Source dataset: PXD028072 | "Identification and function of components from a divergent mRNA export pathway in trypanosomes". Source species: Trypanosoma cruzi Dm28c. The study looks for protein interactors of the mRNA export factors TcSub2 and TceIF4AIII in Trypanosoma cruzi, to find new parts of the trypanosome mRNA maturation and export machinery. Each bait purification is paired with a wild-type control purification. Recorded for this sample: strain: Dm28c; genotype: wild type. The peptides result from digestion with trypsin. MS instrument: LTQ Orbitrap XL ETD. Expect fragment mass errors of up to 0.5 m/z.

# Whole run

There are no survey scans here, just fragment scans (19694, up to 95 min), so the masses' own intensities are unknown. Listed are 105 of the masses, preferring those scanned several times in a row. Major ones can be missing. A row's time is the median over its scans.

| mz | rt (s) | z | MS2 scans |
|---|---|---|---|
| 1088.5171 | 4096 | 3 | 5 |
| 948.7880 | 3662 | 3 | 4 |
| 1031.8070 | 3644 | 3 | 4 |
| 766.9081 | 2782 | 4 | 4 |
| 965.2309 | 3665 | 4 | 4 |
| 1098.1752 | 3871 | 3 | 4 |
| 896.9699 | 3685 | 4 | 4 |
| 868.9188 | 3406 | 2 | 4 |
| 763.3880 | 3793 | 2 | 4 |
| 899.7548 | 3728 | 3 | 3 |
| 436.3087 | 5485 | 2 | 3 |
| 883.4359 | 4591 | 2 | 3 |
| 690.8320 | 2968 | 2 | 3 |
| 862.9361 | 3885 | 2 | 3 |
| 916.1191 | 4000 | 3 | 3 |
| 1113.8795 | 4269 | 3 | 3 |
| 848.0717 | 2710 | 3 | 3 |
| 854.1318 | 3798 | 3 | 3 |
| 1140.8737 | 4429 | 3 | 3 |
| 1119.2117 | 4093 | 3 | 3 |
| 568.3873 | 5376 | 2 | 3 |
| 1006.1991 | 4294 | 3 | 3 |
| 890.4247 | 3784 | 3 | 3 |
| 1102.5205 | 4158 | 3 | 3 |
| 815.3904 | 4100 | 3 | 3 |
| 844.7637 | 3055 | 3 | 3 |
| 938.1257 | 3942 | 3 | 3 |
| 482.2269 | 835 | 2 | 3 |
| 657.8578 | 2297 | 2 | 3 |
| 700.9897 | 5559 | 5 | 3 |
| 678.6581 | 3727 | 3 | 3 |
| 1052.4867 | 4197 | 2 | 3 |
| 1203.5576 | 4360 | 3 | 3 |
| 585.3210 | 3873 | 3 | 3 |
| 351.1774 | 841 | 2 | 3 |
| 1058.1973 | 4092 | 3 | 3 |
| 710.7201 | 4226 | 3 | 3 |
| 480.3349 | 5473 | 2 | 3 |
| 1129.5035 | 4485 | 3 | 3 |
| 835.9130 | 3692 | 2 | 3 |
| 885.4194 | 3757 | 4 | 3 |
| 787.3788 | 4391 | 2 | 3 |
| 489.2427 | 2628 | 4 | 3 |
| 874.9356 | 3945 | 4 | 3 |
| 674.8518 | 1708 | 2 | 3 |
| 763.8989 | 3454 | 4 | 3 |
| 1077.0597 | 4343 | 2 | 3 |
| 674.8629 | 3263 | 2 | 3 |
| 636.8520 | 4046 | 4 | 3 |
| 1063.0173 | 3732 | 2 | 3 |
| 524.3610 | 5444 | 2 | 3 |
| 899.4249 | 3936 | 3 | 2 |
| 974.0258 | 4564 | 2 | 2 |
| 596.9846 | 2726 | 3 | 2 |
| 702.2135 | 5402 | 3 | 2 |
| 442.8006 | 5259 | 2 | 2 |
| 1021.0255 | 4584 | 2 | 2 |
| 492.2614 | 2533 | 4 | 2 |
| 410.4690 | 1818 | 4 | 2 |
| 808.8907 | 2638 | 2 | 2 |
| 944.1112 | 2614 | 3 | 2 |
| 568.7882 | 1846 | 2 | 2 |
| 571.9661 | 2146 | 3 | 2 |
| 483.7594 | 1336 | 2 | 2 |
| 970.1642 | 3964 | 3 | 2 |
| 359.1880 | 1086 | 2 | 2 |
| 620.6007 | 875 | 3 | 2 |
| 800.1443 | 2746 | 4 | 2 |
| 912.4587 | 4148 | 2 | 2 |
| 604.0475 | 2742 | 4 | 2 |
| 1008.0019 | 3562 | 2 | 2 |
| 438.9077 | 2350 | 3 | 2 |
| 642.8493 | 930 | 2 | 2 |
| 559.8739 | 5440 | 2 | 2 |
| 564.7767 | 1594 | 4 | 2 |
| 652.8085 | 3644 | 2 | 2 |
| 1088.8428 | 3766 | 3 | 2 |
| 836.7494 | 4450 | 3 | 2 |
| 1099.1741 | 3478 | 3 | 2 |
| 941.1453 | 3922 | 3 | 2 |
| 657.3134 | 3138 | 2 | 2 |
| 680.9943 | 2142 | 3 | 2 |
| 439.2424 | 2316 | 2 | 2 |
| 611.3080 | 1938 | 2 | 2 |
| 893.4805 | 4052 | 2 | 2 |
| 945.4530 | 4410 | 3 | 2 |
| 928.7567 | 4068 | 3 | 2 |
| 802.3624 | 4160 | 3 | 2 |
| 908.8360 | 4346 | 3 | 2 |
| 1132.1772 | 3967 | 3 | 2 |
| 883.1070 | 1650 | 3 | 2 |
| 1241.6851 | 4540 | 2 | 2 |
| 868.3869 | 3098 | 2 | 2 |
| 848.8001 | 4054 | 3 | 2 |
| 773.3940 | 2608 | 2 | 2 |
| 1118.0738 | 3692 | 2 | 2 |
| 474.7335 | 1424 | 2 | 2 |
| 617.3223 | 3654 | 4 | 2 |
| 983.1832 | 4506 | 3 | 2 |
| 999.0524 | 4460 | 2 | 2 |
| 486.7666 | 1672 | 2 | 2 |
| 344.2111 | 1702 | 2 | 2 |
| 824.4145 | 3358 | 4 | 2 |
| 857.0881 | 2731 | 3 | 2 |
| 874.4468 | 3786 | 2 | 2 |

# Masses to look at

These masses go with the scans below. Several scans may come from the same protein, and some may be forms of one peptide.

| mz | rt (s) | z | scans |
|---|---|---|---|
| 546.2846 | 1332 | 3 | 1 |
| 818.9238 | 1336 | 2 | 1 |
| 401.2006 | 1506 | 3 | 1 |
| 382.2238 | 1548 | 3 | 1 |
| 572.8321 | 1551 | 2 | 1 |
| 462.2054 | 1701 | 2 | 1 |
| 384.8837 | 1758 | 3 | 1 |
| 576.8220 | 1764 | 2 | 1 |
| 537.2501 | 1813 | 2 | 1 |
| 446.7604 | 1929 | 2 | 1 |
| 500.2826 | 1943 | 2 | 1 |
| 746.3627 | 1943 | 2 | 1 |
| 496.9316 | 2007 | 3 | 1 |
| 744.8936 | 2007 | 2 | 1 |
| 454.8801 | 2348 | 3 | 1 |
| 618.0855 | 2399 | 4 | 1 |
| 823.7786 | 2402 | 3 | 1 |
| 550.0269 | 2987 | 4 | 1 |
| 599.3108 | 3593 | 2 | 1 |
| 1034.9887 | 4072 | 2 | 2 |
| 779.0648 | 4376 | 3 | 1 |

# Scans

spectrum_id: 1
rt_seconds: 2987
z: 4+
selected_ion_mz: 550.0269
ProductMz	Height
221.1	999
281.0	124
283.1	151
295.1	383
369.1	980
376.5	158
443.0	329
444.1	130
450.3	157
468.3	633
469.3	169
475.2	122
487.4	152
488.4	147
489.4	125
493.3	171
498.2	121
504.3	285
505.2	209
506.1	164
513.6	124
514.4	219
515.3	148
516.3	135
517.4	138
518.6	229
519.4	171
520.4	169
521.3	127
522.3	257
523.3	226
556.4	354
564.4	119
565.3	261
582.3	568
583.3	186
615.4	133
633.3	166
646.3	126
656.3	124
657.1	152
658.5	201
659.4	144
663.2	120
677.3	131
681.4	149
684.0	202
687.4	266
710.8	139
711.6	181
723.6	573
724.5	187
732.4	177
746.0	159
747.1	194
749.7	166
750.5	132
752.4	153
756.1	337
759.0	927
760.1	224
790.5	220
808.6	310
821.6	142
Interpretation: HYVGVMSDKLWEAVNPSHK 99%
Peaks accounted for: y4-H2O = 450.3; y4 = 468.3; y4 isotope = 469.3; b5 = 556.4; y5-H2O = 564.4; y5 = 582.3; y5 isotope = 583.3; y6 = 681.4; b6 = 687.4; b12 2+ = 723.6; y7 = 752.4; y13 2+ = 756.1; b13 2+ = 759.0; b14 2+ = 808.6; y14 2+ = 821.6

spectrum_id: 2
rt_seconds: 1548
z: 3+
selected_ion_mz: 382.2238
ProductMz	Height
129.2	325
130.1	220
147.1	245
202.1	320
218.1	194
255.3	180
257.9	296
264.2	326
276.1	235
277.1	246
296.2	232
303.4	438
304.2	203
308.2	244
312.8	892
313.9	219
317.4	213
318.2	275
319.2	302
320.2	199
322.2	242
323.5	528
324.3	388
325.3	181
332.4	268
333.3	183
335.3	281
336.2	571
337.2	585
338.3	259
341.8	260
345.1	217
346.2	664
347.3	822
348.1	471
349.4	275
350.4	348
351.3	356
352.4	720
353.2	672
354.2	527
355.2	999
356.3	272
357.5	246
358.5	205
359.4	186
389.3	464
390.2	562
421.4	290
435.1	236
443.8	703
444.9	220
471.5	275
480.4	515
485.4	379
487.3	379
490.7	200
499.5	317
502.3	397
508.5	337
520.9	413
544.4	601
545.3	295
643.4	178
Interpretation: GKKAEELLEK 99%
Peaks accounted for: y1 = 147.1; b5 2+ = 257.9; y2 = 276.1; b3-H2O = 296.2; b6 2+ = 322.2; y3 = 389.3; y8 2+ = 480.4; y4 = 502.3; y9 2+ = 544.4; b6 = 643.4

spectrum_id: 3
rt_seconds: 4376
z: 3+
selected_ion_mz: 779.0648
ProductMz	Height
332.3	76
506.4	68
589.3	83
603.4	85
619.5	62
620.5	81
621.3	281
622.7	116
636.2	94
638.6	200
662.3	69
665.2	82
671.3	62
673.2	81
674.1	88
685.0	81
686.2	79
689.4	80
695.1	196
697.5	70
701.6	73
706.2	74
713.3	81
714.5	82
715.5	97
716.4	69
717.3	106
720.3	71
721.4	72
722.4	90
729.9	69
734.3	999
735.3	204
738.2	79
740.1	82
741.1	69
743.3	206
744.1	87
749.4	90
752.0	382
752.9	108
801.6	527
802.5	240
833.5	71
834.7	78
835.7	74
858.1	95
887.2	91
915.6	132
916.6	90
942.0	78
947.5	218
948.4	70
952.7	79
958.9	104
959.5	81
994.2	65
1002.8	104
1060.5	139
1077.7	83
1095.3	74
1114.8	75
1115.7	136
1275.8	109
Interpretation: FADRETVIDEVINVIDSSNAK 99%
Peaks accounted for: y3 = 332.3; y5 = 506.4; y6 = 621.3; b11 2+ = 638.6; b12 2+ = 695.1; b6 = 720.3; y7 = 734.3; y7 isotope = 735.3; b13 2+ = 752.0; b14 2+ = 801.6; y8 = 833.5; b15 2+ = 858.1; b16 2+ = 915.6; y9 = 947.5; y9 isotope = 948.4; b17 2+ = 958.9; b18 2+ = 1002.8; y10 = 1060.5

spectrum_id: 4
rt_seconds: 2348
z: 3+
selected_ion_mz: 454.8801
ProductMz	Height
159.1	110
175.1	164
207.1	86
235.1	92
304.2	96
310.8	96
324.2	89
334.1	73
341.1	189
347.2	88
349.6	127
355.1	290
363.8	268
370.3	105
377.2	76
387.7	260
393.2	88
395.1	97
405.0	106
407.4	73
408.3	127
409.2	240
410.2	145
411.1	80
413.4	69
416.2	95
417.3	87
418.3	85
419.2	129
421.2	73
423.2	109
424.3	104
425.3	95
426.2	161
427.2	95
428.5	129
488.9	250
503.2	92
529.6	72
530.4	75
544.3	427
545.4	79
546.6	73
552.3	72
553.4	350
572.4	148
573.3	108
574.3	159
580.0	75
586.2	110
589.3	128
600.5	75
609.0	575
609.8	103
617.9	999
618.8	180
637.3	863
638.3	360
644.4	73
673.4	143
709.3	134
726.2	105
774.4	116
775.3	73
Interpretation: KEEAMHWFER 99%
Peaks accounted for: immonium W = 159.1; y1 = 175.1; y2 = 304.2; b6 2+ = 363.8; y5 2+ = 387.7; y7 2+ = 488.9; b8 2+ = 530.4; y8-H2O 2+ = 544.3; y8 2+ = 553.4; b5 = 589.3; y9-H2O 2+ = 609.0; y9 2+ = 617.9; y4 = 637.3; y4 isotope = 638.3; b6 = 726.2; y5 = 774.4; y5 isotope = 775.3

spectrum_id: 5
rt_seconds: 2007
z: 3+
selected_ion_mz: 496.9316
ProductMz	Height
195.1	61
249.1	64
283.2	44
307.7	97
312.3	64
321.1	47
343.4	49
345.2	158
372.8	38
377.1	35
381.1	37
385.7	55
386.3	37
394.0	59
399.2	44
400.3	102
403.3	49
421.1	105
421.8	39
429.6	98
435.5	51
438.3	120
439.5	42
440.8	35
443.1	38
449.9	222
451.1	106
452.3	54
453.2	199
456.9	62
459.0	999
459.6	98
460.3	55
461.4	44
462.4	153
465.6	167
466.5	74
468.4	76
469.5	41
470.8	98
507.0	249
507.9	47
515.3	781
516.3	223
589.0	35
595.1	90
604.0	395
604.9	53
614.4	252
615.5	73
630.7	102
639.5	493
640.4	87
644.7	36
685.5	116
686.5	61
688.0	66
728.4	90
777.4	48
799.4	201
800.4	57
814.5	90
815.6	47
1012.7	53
Interpretation: NPAGHPTEAVGLPTK 99%
Peaks accounted for: b2-NH3 = 195.1; b3 = 283.2; y6 2+ = 307.7; y7 2+ = 343.4; y3 = 345.2; b9 2+ = 438.3; b5-NH3 = 460.3; y10 2+ = 507.0; y5 = 515.3; y12 2+ = 604.0; y6 = 614.4; y6 isotope = 615.5; y13 2+ = 639.5; y7 = 685.5; y7 isotope = 686.5; y14 2+ = 688.0; y8 = 814.5; y8 isotope = 815.6; y10 = 1012.7

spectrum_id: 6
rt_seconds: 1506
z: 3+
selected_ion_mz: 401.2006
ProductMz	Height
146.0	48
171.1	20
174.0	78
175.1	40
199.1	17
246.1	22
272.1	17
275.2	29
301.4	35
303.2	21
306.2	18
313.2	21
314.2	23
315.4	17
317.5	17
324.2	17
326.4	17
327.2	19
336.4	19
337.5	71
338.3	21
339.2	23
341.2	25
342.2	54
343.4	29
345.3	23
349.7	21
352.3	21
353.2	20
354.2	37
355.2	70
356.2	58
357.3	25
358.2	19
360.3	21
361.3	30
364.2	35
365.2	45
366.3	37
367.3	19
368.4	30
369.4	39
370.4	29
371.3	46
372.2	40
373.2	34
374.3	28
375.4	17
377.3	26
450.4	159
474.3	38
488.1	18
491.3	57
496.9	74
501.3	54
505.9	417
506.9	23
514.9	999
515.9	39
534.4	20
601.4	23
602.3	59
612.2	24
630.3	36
Interpretation: (+42.01)-METHAVSEKK 85%
Peaks accounted for: b1 = 174.0; b2 = 303.2; y8 2+ = 450.4; y4 = 491.3; y9-H2O 2+ = 505.9; y9 2+ = 514.9; b5 = 612.2

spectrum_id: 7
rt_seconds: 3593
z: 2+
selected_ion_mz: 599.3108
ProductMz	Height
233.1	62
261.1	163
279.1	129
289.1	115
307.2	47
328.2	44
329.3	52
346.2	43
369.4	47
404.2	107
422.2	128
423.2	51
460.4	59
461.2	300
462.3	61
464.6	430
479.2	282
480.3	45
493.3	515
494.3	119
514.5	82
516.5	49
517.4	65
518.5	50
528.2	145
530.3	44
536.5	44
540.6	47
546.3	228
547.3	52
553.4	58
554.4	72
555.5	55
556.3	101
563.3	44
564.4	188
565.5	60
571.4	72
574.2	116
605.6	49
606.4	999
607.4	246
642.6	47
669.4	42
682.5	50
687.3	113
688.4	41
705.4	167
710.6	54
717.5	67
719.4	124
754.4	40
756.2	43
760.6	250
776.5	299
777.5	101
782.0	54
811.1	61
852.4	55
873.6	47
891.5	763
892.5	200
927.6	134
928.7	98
Interpretation: (+42.01)-TYDGIIFQAK 70%
Peaks accounted for: a2 = 279.1; b2-H2O = 289.1; b2 = 307.2; y3-H2O = 328.2; y3-NH3 = 329.3; y3 = 346.2; b3-H2O = 404.2; b3 = 422.2; b3 isotope = 423.2; b4-H2O = 461.2; b4-H2O isotope = 462.3; b4 = 479.2; b4 isotope = 480.3; y4 = 493.3; y4 isotope = 494.3; y5 = 606.4; y5 isotope = 607.4; b6-H2O = 687.3; b6-H2O isotope = 688.4; b6 = 705.4; y6 = 719.4; y7 = 776.5; y7 isotope = 777.5; b7 = 852.4; y8-H2O = 873.6; y8 = 891.5; y8 isotope = 892.5

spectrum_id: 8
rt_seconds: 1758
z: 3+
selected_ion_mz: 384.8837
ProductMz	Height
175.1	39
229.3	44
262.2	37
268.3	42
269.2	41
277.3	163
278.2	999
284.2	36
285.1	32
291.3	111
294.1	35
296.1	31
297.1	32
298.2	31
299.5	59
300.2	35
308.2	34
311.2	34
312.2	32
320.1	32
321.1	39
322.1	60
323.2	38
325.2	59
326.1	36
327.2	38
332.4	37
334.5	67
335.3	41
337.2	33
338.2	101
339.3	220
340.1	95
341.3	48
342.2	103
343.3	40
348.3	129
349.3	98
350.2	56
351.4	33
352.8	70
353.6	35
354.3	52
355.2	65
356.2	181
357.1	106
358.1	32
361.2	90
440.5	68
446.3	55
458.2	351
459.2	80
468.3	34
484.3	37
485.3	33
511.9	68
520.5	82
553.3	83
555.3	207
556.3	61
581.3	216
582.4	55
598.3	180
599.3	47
Interpretation: LKELNPPEGR 99%
Peaks accounted for: y1 = 175.1; y5 2+ = 278.2; b6-H2O 2+ = 339.3; b6 2+ = 348.3; y3 = 361.2; y4 = 458.2; y4 isotope = 459.2; b4 = 484.3; y9 2+ = 520.5; y5 = 555.3; y5 isotope = 556.3; b5 = 598.3; b5 isotope = 599.3

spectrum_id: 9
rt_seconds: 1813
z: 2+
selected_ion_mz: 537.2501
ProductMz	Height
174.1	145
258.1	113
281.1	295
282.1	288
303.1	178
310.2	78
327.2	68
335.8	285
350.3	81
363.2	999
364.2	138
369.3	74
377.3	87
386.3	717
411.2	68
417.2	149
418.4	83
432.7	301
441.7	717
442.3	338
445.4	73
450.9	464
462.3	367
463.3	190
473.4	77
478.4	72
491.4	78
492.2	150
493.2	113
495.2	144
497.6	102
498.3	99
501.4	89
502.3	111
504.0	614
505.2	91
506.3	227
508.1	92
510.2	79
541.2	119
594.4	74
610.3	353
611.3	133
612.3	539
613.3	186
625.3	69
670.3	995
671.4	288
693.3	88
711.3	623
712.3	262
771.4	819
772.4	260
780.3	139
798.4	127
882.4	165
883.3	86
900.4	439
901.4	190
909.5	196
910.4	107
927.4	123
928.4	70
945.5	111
Against scan 6, the neutral mass is about 128.09 Da lighter. Recurring here: scan 6's b1, b2 and b5. Moved by the same mass, divided by the ion's charge: that scan's y4 to 363.2 (y3 here), y8 2+ to 386.3 (y7 2+ here), y9 2+ to 450.9 (y8 2+ here).
Interpretation: (+42.01)-METHAVSEK 99%
Peaks accounted for: b1 = 174.1; y2-H2O or y5-H2O 2+ = 258.1; b2 = 303.1; y6 2+ = 335.8; y3 = 363.2; y3 isotope = 364.2; y7 2+ = 386.3; y8 2+ = 450.9; y4 = 462.3; b4 = 541.2; b5 = 612.3; b5 isotope = 613.3; y6 = 670.3; y6 isotope = 671.4; b6-H2O = 693.3; b6 = 711.3; b6 isotope = 712.3; y7 = 771.4; y7 isotope = 772.4; b7-H2O = 780.3; b7 = 798.4; y8-H2O = 882.4; y8-H2O isotope = 883.3; y8 = 900.4; y8 isotope = 901.4; b8-H2O = 909.5; b8-H2O isotope = 910.4; b8 = 927.4; b8 isotope = 928.4

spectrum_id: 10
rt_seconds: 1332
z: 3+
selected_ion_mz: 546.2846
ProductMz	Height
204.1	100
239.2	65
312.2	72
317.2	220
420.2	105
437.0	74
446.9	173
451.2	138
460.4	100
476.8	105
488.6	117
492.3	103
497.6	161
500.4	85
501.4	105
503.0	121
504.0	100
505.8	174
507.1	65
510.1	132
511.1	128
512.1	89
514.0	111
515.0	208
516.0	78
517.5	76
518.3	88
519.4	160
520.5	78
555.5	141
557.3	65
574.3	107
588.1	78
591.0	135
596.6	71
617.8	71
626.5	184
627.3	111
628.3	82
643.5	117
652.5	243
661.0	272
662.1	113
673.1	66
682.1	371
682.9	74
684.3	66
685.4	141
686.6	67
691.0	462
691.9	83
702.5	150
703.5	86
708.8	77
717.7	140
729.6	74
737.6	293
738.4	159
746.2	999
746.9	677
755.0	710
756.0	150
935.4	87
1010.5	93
Interpretation: KQEAAVGNHQQELGK 99%
Peaks accounted for: y2 = 204.1; b2-H2O = 239.2; y3 = 317.2; y7 2+ = 420.2; y9 2+ = 505.8; y10 2+ = 555.5; y5-NH3 = 557.3; y5 = 574.3; y11 2+ = 591.0; b11 2+ = 596.6; y12 2+ = 626.5; b12 2+ = 661.0; y13-H2O 2+ = 682.1; y6-NH3 = 685.4; y6-NH3 isotope = 686.6; y13 2+ = 691.0; y6 = 702.5; y6 isotope = 703.5; b13 2+ = 717.7; b14 2+ = 746.2; y14 2+ = 755.0; b9 = 935.4; y9 = 1010.5

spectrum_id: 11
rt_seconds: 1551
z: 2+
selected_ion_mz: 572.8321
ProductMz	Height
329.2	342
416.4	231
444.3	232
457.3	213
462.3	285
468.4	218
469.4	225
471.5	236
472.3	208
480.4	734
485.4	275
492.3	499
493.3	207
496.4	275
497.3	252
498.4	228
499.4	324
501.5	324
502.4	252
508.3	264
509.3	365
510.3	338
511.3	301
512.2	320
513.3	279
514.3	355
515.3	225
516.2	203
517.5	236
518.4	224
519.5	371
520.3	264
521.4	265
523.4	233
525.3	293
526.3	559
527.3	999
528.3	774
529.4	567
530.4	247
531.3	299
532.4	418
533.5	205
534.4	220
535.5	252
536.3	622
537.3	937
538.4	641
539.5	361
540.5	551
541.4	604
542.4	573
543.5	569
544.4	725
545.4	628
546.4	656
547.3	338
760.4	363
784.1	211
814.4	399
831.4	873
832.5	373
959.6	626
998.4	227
Interpretation: GKKAEELLEK 99%
Peaks accounted for: y7 2+ = 416.4; y8 2+ = 480.4; y4-NH3 = 485.4; b5-H2O = 496.4; b5 = 514.3; y9 2+ = 544.4; y6 = 760.4; y7 = 831.4; y7 isotope = 832.5; y8 = 959.6; b9 = 998.4

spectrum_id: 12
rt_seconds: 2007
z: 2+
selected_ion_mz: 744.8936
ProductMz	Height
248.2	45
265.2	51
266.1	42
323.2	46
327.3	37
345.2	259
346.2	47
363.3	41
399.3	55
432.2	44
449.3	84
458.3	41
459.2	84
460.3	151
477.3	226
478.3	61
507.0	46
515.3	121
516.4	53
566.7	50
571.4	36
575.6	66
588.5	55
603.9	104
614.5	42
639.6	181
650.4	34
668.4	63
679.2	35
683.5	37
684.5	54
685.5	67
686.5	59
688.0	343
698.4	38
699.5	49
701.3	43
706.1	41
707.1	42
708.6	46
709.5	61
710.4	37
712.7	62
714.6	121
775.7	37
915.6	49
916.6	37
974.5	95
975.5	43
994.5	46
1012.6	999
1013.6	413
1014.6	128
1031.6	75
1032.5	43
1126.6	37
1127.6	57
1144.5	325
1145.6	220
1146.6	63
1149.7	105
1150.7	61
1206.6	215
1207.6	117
Same neutral mass as scan 5, in a different charge state and at about the same time. Shared peaks include that scan's y3, y5, y6, y7, y10, y12 2+, y13 2+ and y14 2+.
Interpretation: NPAGHPTEAVGLPTK 99%
Peaks accounted for: y2 = 248.2; b3-H2O = 265.2; b4-NH3 = 323.2; y3-H2O = 327.3; y3 = 345.2; a5 = 449.3; y4 = 458.3; b5-H2O = 459.2; b5-NH3 = 460.3; b5 = 477.3; b5 isotope = 478.3; y5 = 515.3; y5 isotope = 516.4; y12 2+ = 603.9; y6 = 614.5; y13 2+ = 639.6; y7-NH3 = 668.4; y7 = 685.5; y14 2+ = 688.0; y9 = 915.6; b10 = 974.5; b10 isotope = 975.5; y10-H2O = 994.5; y10 = 1012.6; y10 isotope = 1013.6; b11 = 1031.6; b11 isotope = 1032.5; b12-H2O = 1126.6; b12-NH3 = 1127.6; b12 = 1144.5; b12 isotope = 1145.6; y11 = 1149.7; y11 isotope = 1150.7; y12 = 1206.6; y12 isotope = 1207.6

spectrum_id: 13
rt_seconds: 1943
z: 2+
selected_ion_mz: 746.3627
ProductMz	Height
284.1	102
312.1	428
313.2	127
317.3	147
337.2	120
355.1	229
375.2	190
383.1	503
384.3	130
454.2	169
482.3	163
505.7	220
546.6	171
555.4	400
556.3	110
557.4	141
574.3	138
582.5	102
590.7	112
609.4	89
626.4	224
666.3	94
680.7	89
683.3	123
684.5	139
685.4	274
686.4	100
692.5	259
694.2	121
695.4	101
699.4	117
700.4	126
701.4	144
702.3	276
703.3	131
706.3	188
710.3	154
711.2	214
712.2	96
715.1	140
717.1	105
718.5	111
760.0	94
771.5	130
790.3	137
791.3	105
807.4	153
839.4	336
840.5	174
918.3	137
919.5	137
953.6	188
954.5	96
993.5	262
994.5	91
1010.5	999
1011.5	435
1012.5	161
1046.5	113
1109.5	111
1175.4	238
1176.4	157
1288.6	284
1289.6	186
Relative to scan 10, this peptide measures about 145.12 Da lighter. The peaks in common include scan 10's y3, y5, y6, y9, y9 2+, y10 2+ and y12 2+. Shifted by that mass: scan 10's b9 to 790.3 (b8 here).
Interpretation: (-17.03)-QEAAVGNHQQELGK 99%
Peaks accounted for: a3 = 284.1; b3 = 312.1; y3 = 317.3; a4 = 355.1; b4 = 383.1; b4 isotope = 384.3; a5 = 454.2; b5 = 482.3; y9 2+ = 505.7; y10 2+ = 555.4; y5 = 574.3; y12 2+ = 626.4; y6 = 702.3; y6 isotope = 703.3; b8 = 790.3; y7 = 839.4; y7 isotope = 840.5; b9 = 918.3; y8 = 953.6; y8 isotope = 954.5; y9-NH3 = 993.5; y9-NH3 isotope = 994.5; y9 = 1010.5; y9 isotope = 1011.5; b10 = 1046.5; y10 = 1109.5; b12 = 1288.6; b12 isotope = 1289.6

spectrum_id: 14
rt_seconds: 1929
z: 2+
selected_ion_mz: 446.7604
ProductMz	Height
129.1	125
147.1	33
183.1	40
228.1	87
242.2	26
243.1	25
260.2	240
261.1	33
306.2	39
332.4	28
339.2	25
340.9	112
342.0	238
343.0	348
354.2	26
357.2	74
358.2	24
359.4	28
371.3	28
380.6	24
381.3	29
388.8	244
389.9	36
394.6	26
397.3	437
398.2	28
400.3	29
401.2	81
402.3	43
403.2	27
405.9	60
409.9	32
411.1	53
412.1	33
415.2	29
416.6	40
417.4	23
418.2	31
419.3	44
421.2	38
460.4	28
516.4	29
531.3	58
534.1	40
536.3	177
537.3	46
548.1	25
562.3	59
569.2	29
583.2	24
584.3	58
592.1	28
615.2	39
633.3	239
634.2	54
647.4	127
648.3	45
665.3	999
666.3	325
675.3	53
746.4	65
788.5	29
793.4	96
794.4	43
Interpretation: VKEFELK 99%
Peaks accounted for: y1-H2O = 129.1; y1 = 147.1; b2 = 228.1; y2-H2O = 242.2; y2 = 260.2; b3-H2O = 339.2; b3 = 357.2; b3 isotope = 358.2; y3-H2O = 371.3; y6 2+ = 397.3; y4 = 536.3; y4 isotope = 537.3; b5-H2O = 615.2; b5 = 633.3; b5 isotope = 634.2; y5-H2O = 647.4; y5 = 665.3; y5 isotope = 666.3; b6 = 746.4; y6 = 793.4; y6 isotope = 794.4

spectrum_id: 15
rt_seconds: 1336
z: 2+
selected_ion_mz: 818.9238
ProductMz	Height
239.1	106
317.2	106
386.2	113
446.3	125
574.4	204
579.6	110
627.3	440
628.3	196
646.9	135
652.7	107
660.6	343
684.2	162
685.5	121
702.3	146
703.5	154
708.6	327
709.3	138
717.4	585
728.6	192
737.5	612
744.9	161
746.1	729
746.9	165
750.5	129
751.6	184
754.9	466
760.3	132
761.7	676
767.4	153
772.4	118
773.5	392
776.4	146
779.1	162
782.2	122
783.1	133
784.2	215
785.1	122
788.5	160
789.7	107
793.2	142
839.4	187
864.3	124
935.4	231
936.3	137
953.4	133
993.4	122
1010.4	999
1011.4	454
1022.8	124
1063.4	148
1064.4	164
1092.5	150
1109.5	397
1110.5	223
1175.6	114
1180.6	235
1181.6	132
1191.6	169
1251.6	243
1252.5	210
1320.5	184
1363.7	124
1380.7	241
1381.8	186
Same neutral mass as scan 10, at another charge and at about the same time. The peaks in common include that scan's b9, b13 2+, y3, y5, y6, y9 and y14 2+.
Interpretation: KQEAAVGNHQQELGK 99%
Peaks accounted for: b2-H2O = 239.1; y3 = 317.2; b3 = 386.2; y4 = 446.3; y5 = 574.4; b6 = 627.3; b6 isotope = 628.3; b7 = 684.2; y6 = 702.3; b13 2+ = 717.4; b14 2+ or y14-H2O 2+ = 746.1; y14 2+ = 754.9; y7 = 839.4; b9 = 935.4; b9 isotope = 936.3; y8 = 953.4; y9-NH3 = 993.4; y9 = 1010.4; y9 isotope = 1011.4; b10 = 1063.4; y10-NH3 = 1092.5; y10 = 1109.5; y10 isotope = 1110.5; y11 = 1180.6; y11 isotope = 1181.6; b11 = 1191.6; y12 = 1251.6; y12 isotope = 1252.5; b12 = 1320.5; y13-NH3 = 1363.7; y13 = 1380.7; y13 isotope = 1381.8

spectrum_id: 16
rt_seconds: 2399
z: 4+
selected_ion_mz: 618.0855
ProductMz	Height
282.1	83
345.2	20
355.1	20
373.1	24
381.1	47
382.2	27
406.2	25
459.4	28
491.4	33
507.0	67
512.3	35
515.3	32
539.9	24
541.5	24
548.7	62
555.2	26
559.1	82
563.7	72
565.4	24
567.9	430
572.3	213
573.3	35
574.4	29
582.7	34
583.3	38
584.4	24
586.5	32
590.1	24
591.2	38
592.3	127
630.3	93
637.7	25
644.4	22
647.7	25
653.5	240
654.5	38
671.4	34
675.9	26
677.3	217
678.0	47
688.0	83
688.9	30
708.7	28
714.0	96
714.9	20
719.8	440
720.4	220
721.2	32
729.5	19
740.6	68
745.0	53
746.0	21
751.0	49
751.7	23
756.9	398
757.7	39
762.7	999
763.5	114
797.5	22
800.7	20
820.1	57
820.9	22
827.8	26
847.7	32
Compared with scan 5, the neutral mass is about 980.54 Da heavier. Shared peaks include scan 5's y3, y5 and y14 2+.
Interpretation: ALQQAALERNPAGHPTEAVGLPTK 99%
Peaks accounted for: y3 = 345.2; b5 = 512.3; y5 = 515.3; b6 = 583.3; y17 3+ = 592.3; y19 3+ = 653.5; y20 3+ = 677.3; y14 2+ = 688.0; y21 3+ = 719.8; b14-H2O 2+ = 720.4; y22 3+ = 762.7

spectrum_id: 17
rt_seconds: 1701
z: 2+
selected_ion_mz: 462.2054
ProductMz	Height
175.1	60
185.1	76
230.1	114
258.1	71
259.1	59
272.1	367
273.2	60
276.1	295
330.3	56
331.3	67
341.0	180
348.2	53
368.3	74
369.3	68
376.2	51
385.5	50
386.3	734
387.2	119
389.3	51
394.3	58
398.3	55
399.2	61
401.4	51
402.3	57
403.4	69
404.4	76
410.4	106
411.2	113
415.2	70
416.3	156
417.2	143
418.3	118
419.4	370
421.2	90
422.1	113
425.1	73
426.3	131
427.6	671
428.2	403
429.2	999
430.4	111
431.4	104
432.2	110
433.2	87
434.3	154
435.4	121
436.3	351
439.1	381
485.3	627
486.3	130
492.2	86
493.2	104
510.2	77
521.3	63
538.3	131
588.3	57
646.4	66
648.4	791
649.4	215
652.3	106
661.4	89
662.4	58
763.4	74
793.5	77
Interpretation: C(+57.02)DYVNPR 99%
Peaks accounted for: y1 = 175.1; b2-H2O = 258.1; y2 = 272.1; b2 = 276.1; y3 = 386.3; y3 isotope = 387.2; a3 = 411.2; b3 = 439.1; y4 = 485.3; y4 isotope = 486.3; a4 = 510.2; b4 = 538.3; y5 = 648.4; y5 isotope = 649.4; b5 = 652.3; y6 = 763.4

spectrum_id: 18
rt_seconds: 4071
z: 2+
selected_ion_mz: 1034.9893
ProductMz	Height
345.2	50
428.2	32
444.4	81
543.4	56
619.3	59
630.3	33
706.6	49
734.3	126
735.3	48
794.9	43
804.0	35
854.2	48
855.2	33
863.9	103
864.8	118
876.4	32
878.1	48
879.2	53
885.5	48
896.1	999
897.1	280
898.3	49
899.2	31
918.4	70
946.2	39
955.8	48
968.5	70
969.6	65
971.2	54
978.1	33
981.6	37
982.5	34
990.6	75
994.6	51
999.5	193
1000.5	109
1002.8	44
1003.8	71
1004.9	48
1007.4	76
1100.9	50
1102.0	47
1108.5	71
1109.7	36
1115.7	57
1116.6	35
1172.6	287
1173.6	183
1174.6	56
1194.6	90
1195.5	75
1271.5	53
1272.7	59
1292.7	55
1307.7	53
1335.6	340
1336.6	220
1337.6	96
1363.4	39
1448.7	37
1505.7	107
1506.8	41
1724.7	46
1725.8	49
Interpretation: YDPSTGIYGM(+15.99)DFYVVLGR 99%
Peaks accounted for: y3 = 345.2; y4 = 444.4; y5 = 543.4; b7 = 734.3; b7 isotope = 735.3; y14 2+ = 804.0; y16 2+ = 896.1; y8 = 968.5; y9 = 1115.7; y9 isotope = 1116.6; y10 = 1172.6; y10 isotope = 1173.6; y11 = 1335.6; y11 isotope = 1336.6; b12 = 1363.4; y12 = 1448.7; y13 = 1505.7; y13 isotope = 1506.8; b15 = 1724.7; b15 isotope = 1725.8

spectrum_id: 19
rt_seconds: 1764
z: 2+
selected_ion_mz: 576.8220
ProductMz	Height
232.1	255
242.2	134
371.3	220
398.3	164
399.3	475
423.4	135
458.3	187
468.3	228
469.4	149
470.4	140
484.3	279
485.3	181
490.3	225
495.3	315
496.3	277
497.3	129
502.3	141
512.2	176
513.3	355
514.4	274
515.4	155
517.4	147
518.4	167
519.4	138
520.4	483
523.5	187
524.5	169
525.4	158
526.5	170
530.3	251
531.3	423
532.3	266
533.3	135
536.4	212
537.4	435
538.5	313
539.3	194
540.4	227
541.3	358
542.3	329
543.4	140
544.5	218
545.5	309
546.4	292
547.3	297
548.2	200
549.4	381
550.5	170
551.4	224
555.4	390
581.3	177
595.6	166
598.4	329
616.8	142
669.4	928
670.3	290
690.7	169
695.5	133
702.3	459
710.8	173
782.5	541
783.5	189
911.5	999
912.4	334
The same neutral mass as scan 8, in a different charge state and at about the same time. The peaks in common include scan 8's b4, b5, y4, y5 and y9 2+.
Interpretation: LKELNPPEGR 99%
Peaks accounted for: y2 = 232.1; b2 = 242.2; b3 = 371.3; y4 = 458.3; b4 = 484.3; y9 2+ = 520.4; y5 = 555.4; b5-NH3 = 581.3; b5 = 598.4; y6 = 669.4; y6 isotope = 670.3; b6 = 695.5; y7 = 782.5; y7 isotope = 783.5; y8 = 911.5; y8 isotope = 912.4

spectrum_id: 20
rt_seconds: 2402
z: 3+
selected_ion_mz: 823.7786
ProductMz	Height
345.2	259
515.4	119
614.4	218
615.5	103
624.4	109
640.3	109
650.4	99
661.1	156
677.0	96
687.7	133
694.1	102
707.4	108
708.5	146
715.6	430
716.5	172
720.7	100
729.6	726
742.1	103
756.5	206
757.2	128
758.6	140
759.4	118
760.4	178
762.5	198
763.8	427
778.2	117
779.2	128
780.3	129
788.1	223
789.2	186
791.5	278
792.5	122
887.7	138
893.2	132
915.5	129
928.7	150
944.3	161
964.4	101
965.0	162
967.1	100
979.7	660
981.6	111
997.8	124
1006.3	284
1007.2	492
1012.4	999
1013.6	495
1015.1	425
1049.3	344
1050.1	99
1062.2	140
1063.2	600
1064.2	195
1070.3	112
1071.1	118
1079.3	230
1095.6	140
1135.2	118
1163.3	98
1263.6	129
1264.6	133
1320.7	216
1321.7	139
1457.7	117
The same neutral mass as scan 16, at another charge and at about the same time. The peaks in common include scan 16's y3, y5 and y22 3+.
Interpretation: ALQQAALERNPAGHPTEAVGLPTK 99%
Peaks accounted for: y3 = 345.2; y5 = 515.4; y6 = 614.4; y6 isotope = 615.5; b13 2+ = 661.1; b14 2+ = 729.6; y22 3+ = 762.5; b15 2+ = 778.2; y17 2+ = 887.7; b17 2+ = 893.2; y9 = 915.5; b18 2+ = 928.7; y18 2+ = 944.3; y19 2+ = 979.7; b9 = 981.6; y10 = 1012.4; y10 isotope = 1013.6; y20 2+ = 1015.1; b21 2+ = 1063.2; y21 2+ = 1079.3; b10 = 1095.6; b12 = 1263.6; b13 = 1320.7; b13 isotope = 1321.7; b14 = 1457.7

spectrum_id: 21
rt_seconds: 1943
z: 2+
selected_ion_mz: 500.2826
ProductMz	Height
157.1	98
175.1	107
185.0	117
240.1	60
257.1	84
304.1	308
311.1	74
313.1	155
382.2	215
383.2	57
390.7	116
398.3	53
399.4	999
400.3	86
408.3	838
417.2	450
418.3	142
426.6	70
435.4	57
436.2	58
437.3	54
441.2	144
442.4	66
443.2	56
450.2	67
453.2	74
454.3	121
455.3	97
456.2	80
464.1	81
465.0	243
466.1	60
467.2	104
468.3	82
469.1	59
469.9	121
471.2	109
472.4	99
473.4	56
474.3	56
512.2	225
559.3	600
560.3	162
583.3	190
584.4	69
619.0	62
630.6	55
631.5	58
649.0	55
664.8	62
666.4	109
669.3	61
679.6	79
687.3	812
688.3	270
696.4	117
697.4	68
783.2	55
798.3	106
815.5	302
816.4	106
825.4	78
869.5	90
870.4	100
Interpretation: ALQQAALER 99%
Peaks accounted for: a2 or y1-H2O = 157.1; y1 = 175.1; b2 = 185.0; y2 = 304.1; b3 = 313.1; y7-H2O 2+ = 399.4; y7 2+ = 408.3; y3 = 417.2; y3 isotope = 418.3; b4 = 441.2; y8 2+ = 465.0; y4-NH3 = 471.2; b5 = 512.2; y5 = 559.3; y5 isotope = 560.3; b6 = 583.3; b6 isotope = 584.4; y6-H2O = 669.3; y6 = 687.3; y6 isotope = 688.3; b7 = 696.4; b7 isotope = 697.4; y7-NH3 = 798.3; y7 = 815.5; y7 isotope = 816.4; b8 = 825.4

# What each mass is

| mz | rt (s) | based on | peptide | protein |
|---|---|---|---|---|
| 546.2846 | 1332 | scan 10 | KQEAAVGNHQQELGK | Putative retrotransposon hot spot (RHS) protein (A0A2V2UFS7) |
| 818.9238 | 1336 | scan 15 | KQEAAVGNHQQELGK | Putative retrotransposon hot spot (RHS) protein (A0A2V2UFS7) |
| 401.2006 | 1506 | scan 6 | (+42.01)-METHAVSEKK | Large ribosomal subunit protein uL5 (A0A2V2V804) |
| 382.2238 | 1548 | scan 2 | GKKAEELLEK | Large ribosomal subunit protein uL5 (A0A2V2V804) |
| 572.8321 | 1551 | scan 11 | GKKAEELLEK | Large ribosomal subunit protein uL5 (A0A2V2V804) |
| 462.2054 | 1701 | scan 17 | C(+57.02)DYVNPR | Putative retrotransposon hot spot (RHS) protein (A0A2V2UFS7) |
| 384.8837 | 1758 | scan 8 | LKELNPPEGR | Putative retrotransposon hot spot (RHS) protein (A0A2V2UFS7) |
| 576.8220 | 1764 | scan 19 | LKELNPPEGR | Putative retrotransposon hot spot (RHS) protein (A0A2V2UFS7) |
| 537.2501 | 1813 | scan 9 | (+42.01)-METHAVSEK | Large ribosomal subunit protein uL5 (A0A2V2V804) |
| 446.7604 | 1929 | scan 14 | VKEFELK | Large ribosomal subunit protein uL5 (A0A2V2V804) |
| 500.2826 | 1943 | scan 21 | ALQQAALER | Putative retrotransposon hot spot (RHS) protein (A0A2V2UFS7) |
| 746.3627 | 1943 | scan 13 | (-17.03)-QEAAVGNHQQELGK | Putative retrotransposon hot spot (RHS) protein (A0A2V2UFS7) |
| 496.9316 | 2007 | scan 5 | NPAGHPTEAVGLPTK | Putative retrotransposon hot spot (RHS) protein (A0A2V2UFS7) |
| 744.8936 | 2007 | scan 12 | NPAGHPTEAVGLPTK | Putative retrotransposon hot spot (RHS) protein (A0A2V2UFS7) |
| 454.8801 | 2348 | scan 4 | KEEAMHWFER | Large ribosomal subunit protein uL5 (A0A2V2V804) |
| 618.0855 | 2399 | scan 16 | ALQQAALERNPAGHPTEAVGLPTK | Putative retrotransposon hot spot (RHS) protein (A0A2V2UFS7) |
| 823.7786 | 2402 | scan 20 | ALQQAALERNPAGHPTEAVGLPTK | Putative retrotransposon hot spot (RHS) protein (A0A2V2UFS7) |
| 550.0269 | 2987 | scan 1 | HYVGVMSDKLWEAVNPSHK | Putative retrotransposon hot spot (RHS) protein (A0A2V2UFS7) |
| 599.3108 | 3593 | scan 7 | (+42.01)-TYDGIIFQAK (uncertain) | Large ribosomal subunit protein uL5 (A0A2V2V804), if the peptide is right |
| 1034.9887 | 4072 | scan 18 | YDPSTGIYGM(+15.99)DFYVVLGR | Large ribosomal subunit protein uL5 (A0A2V2V804) |
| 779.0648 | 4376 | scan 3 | FADRETVIDEVINVIDSSNAK | Putative retrotransposon hot spot (RHS) protein (A0A2V2UFS7) |

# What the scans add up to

- Scans 1, 3, 5, 8, 10, 12, 13, 15, 16, 17, 19, 20 and 21: 9 peptides of Putative retrotransposon hot spot (RHS) protein (C4B63_403g6, A0A2V2UFS7). These scans cover residues 629-668, 747-780, 879-885 and 926-940 of its 940 residues.
- Scans 2, 4, 6, 9, 11, 14 and 18: 6 peptides of Large ribosomal subunit protein uL5 (C3747_124g69, A0A2V2V804). These scans cover residues 1-10, 79-88, 92-98, 122-139 and 162-171 of its 192 residues. Scan 7 may belong here too.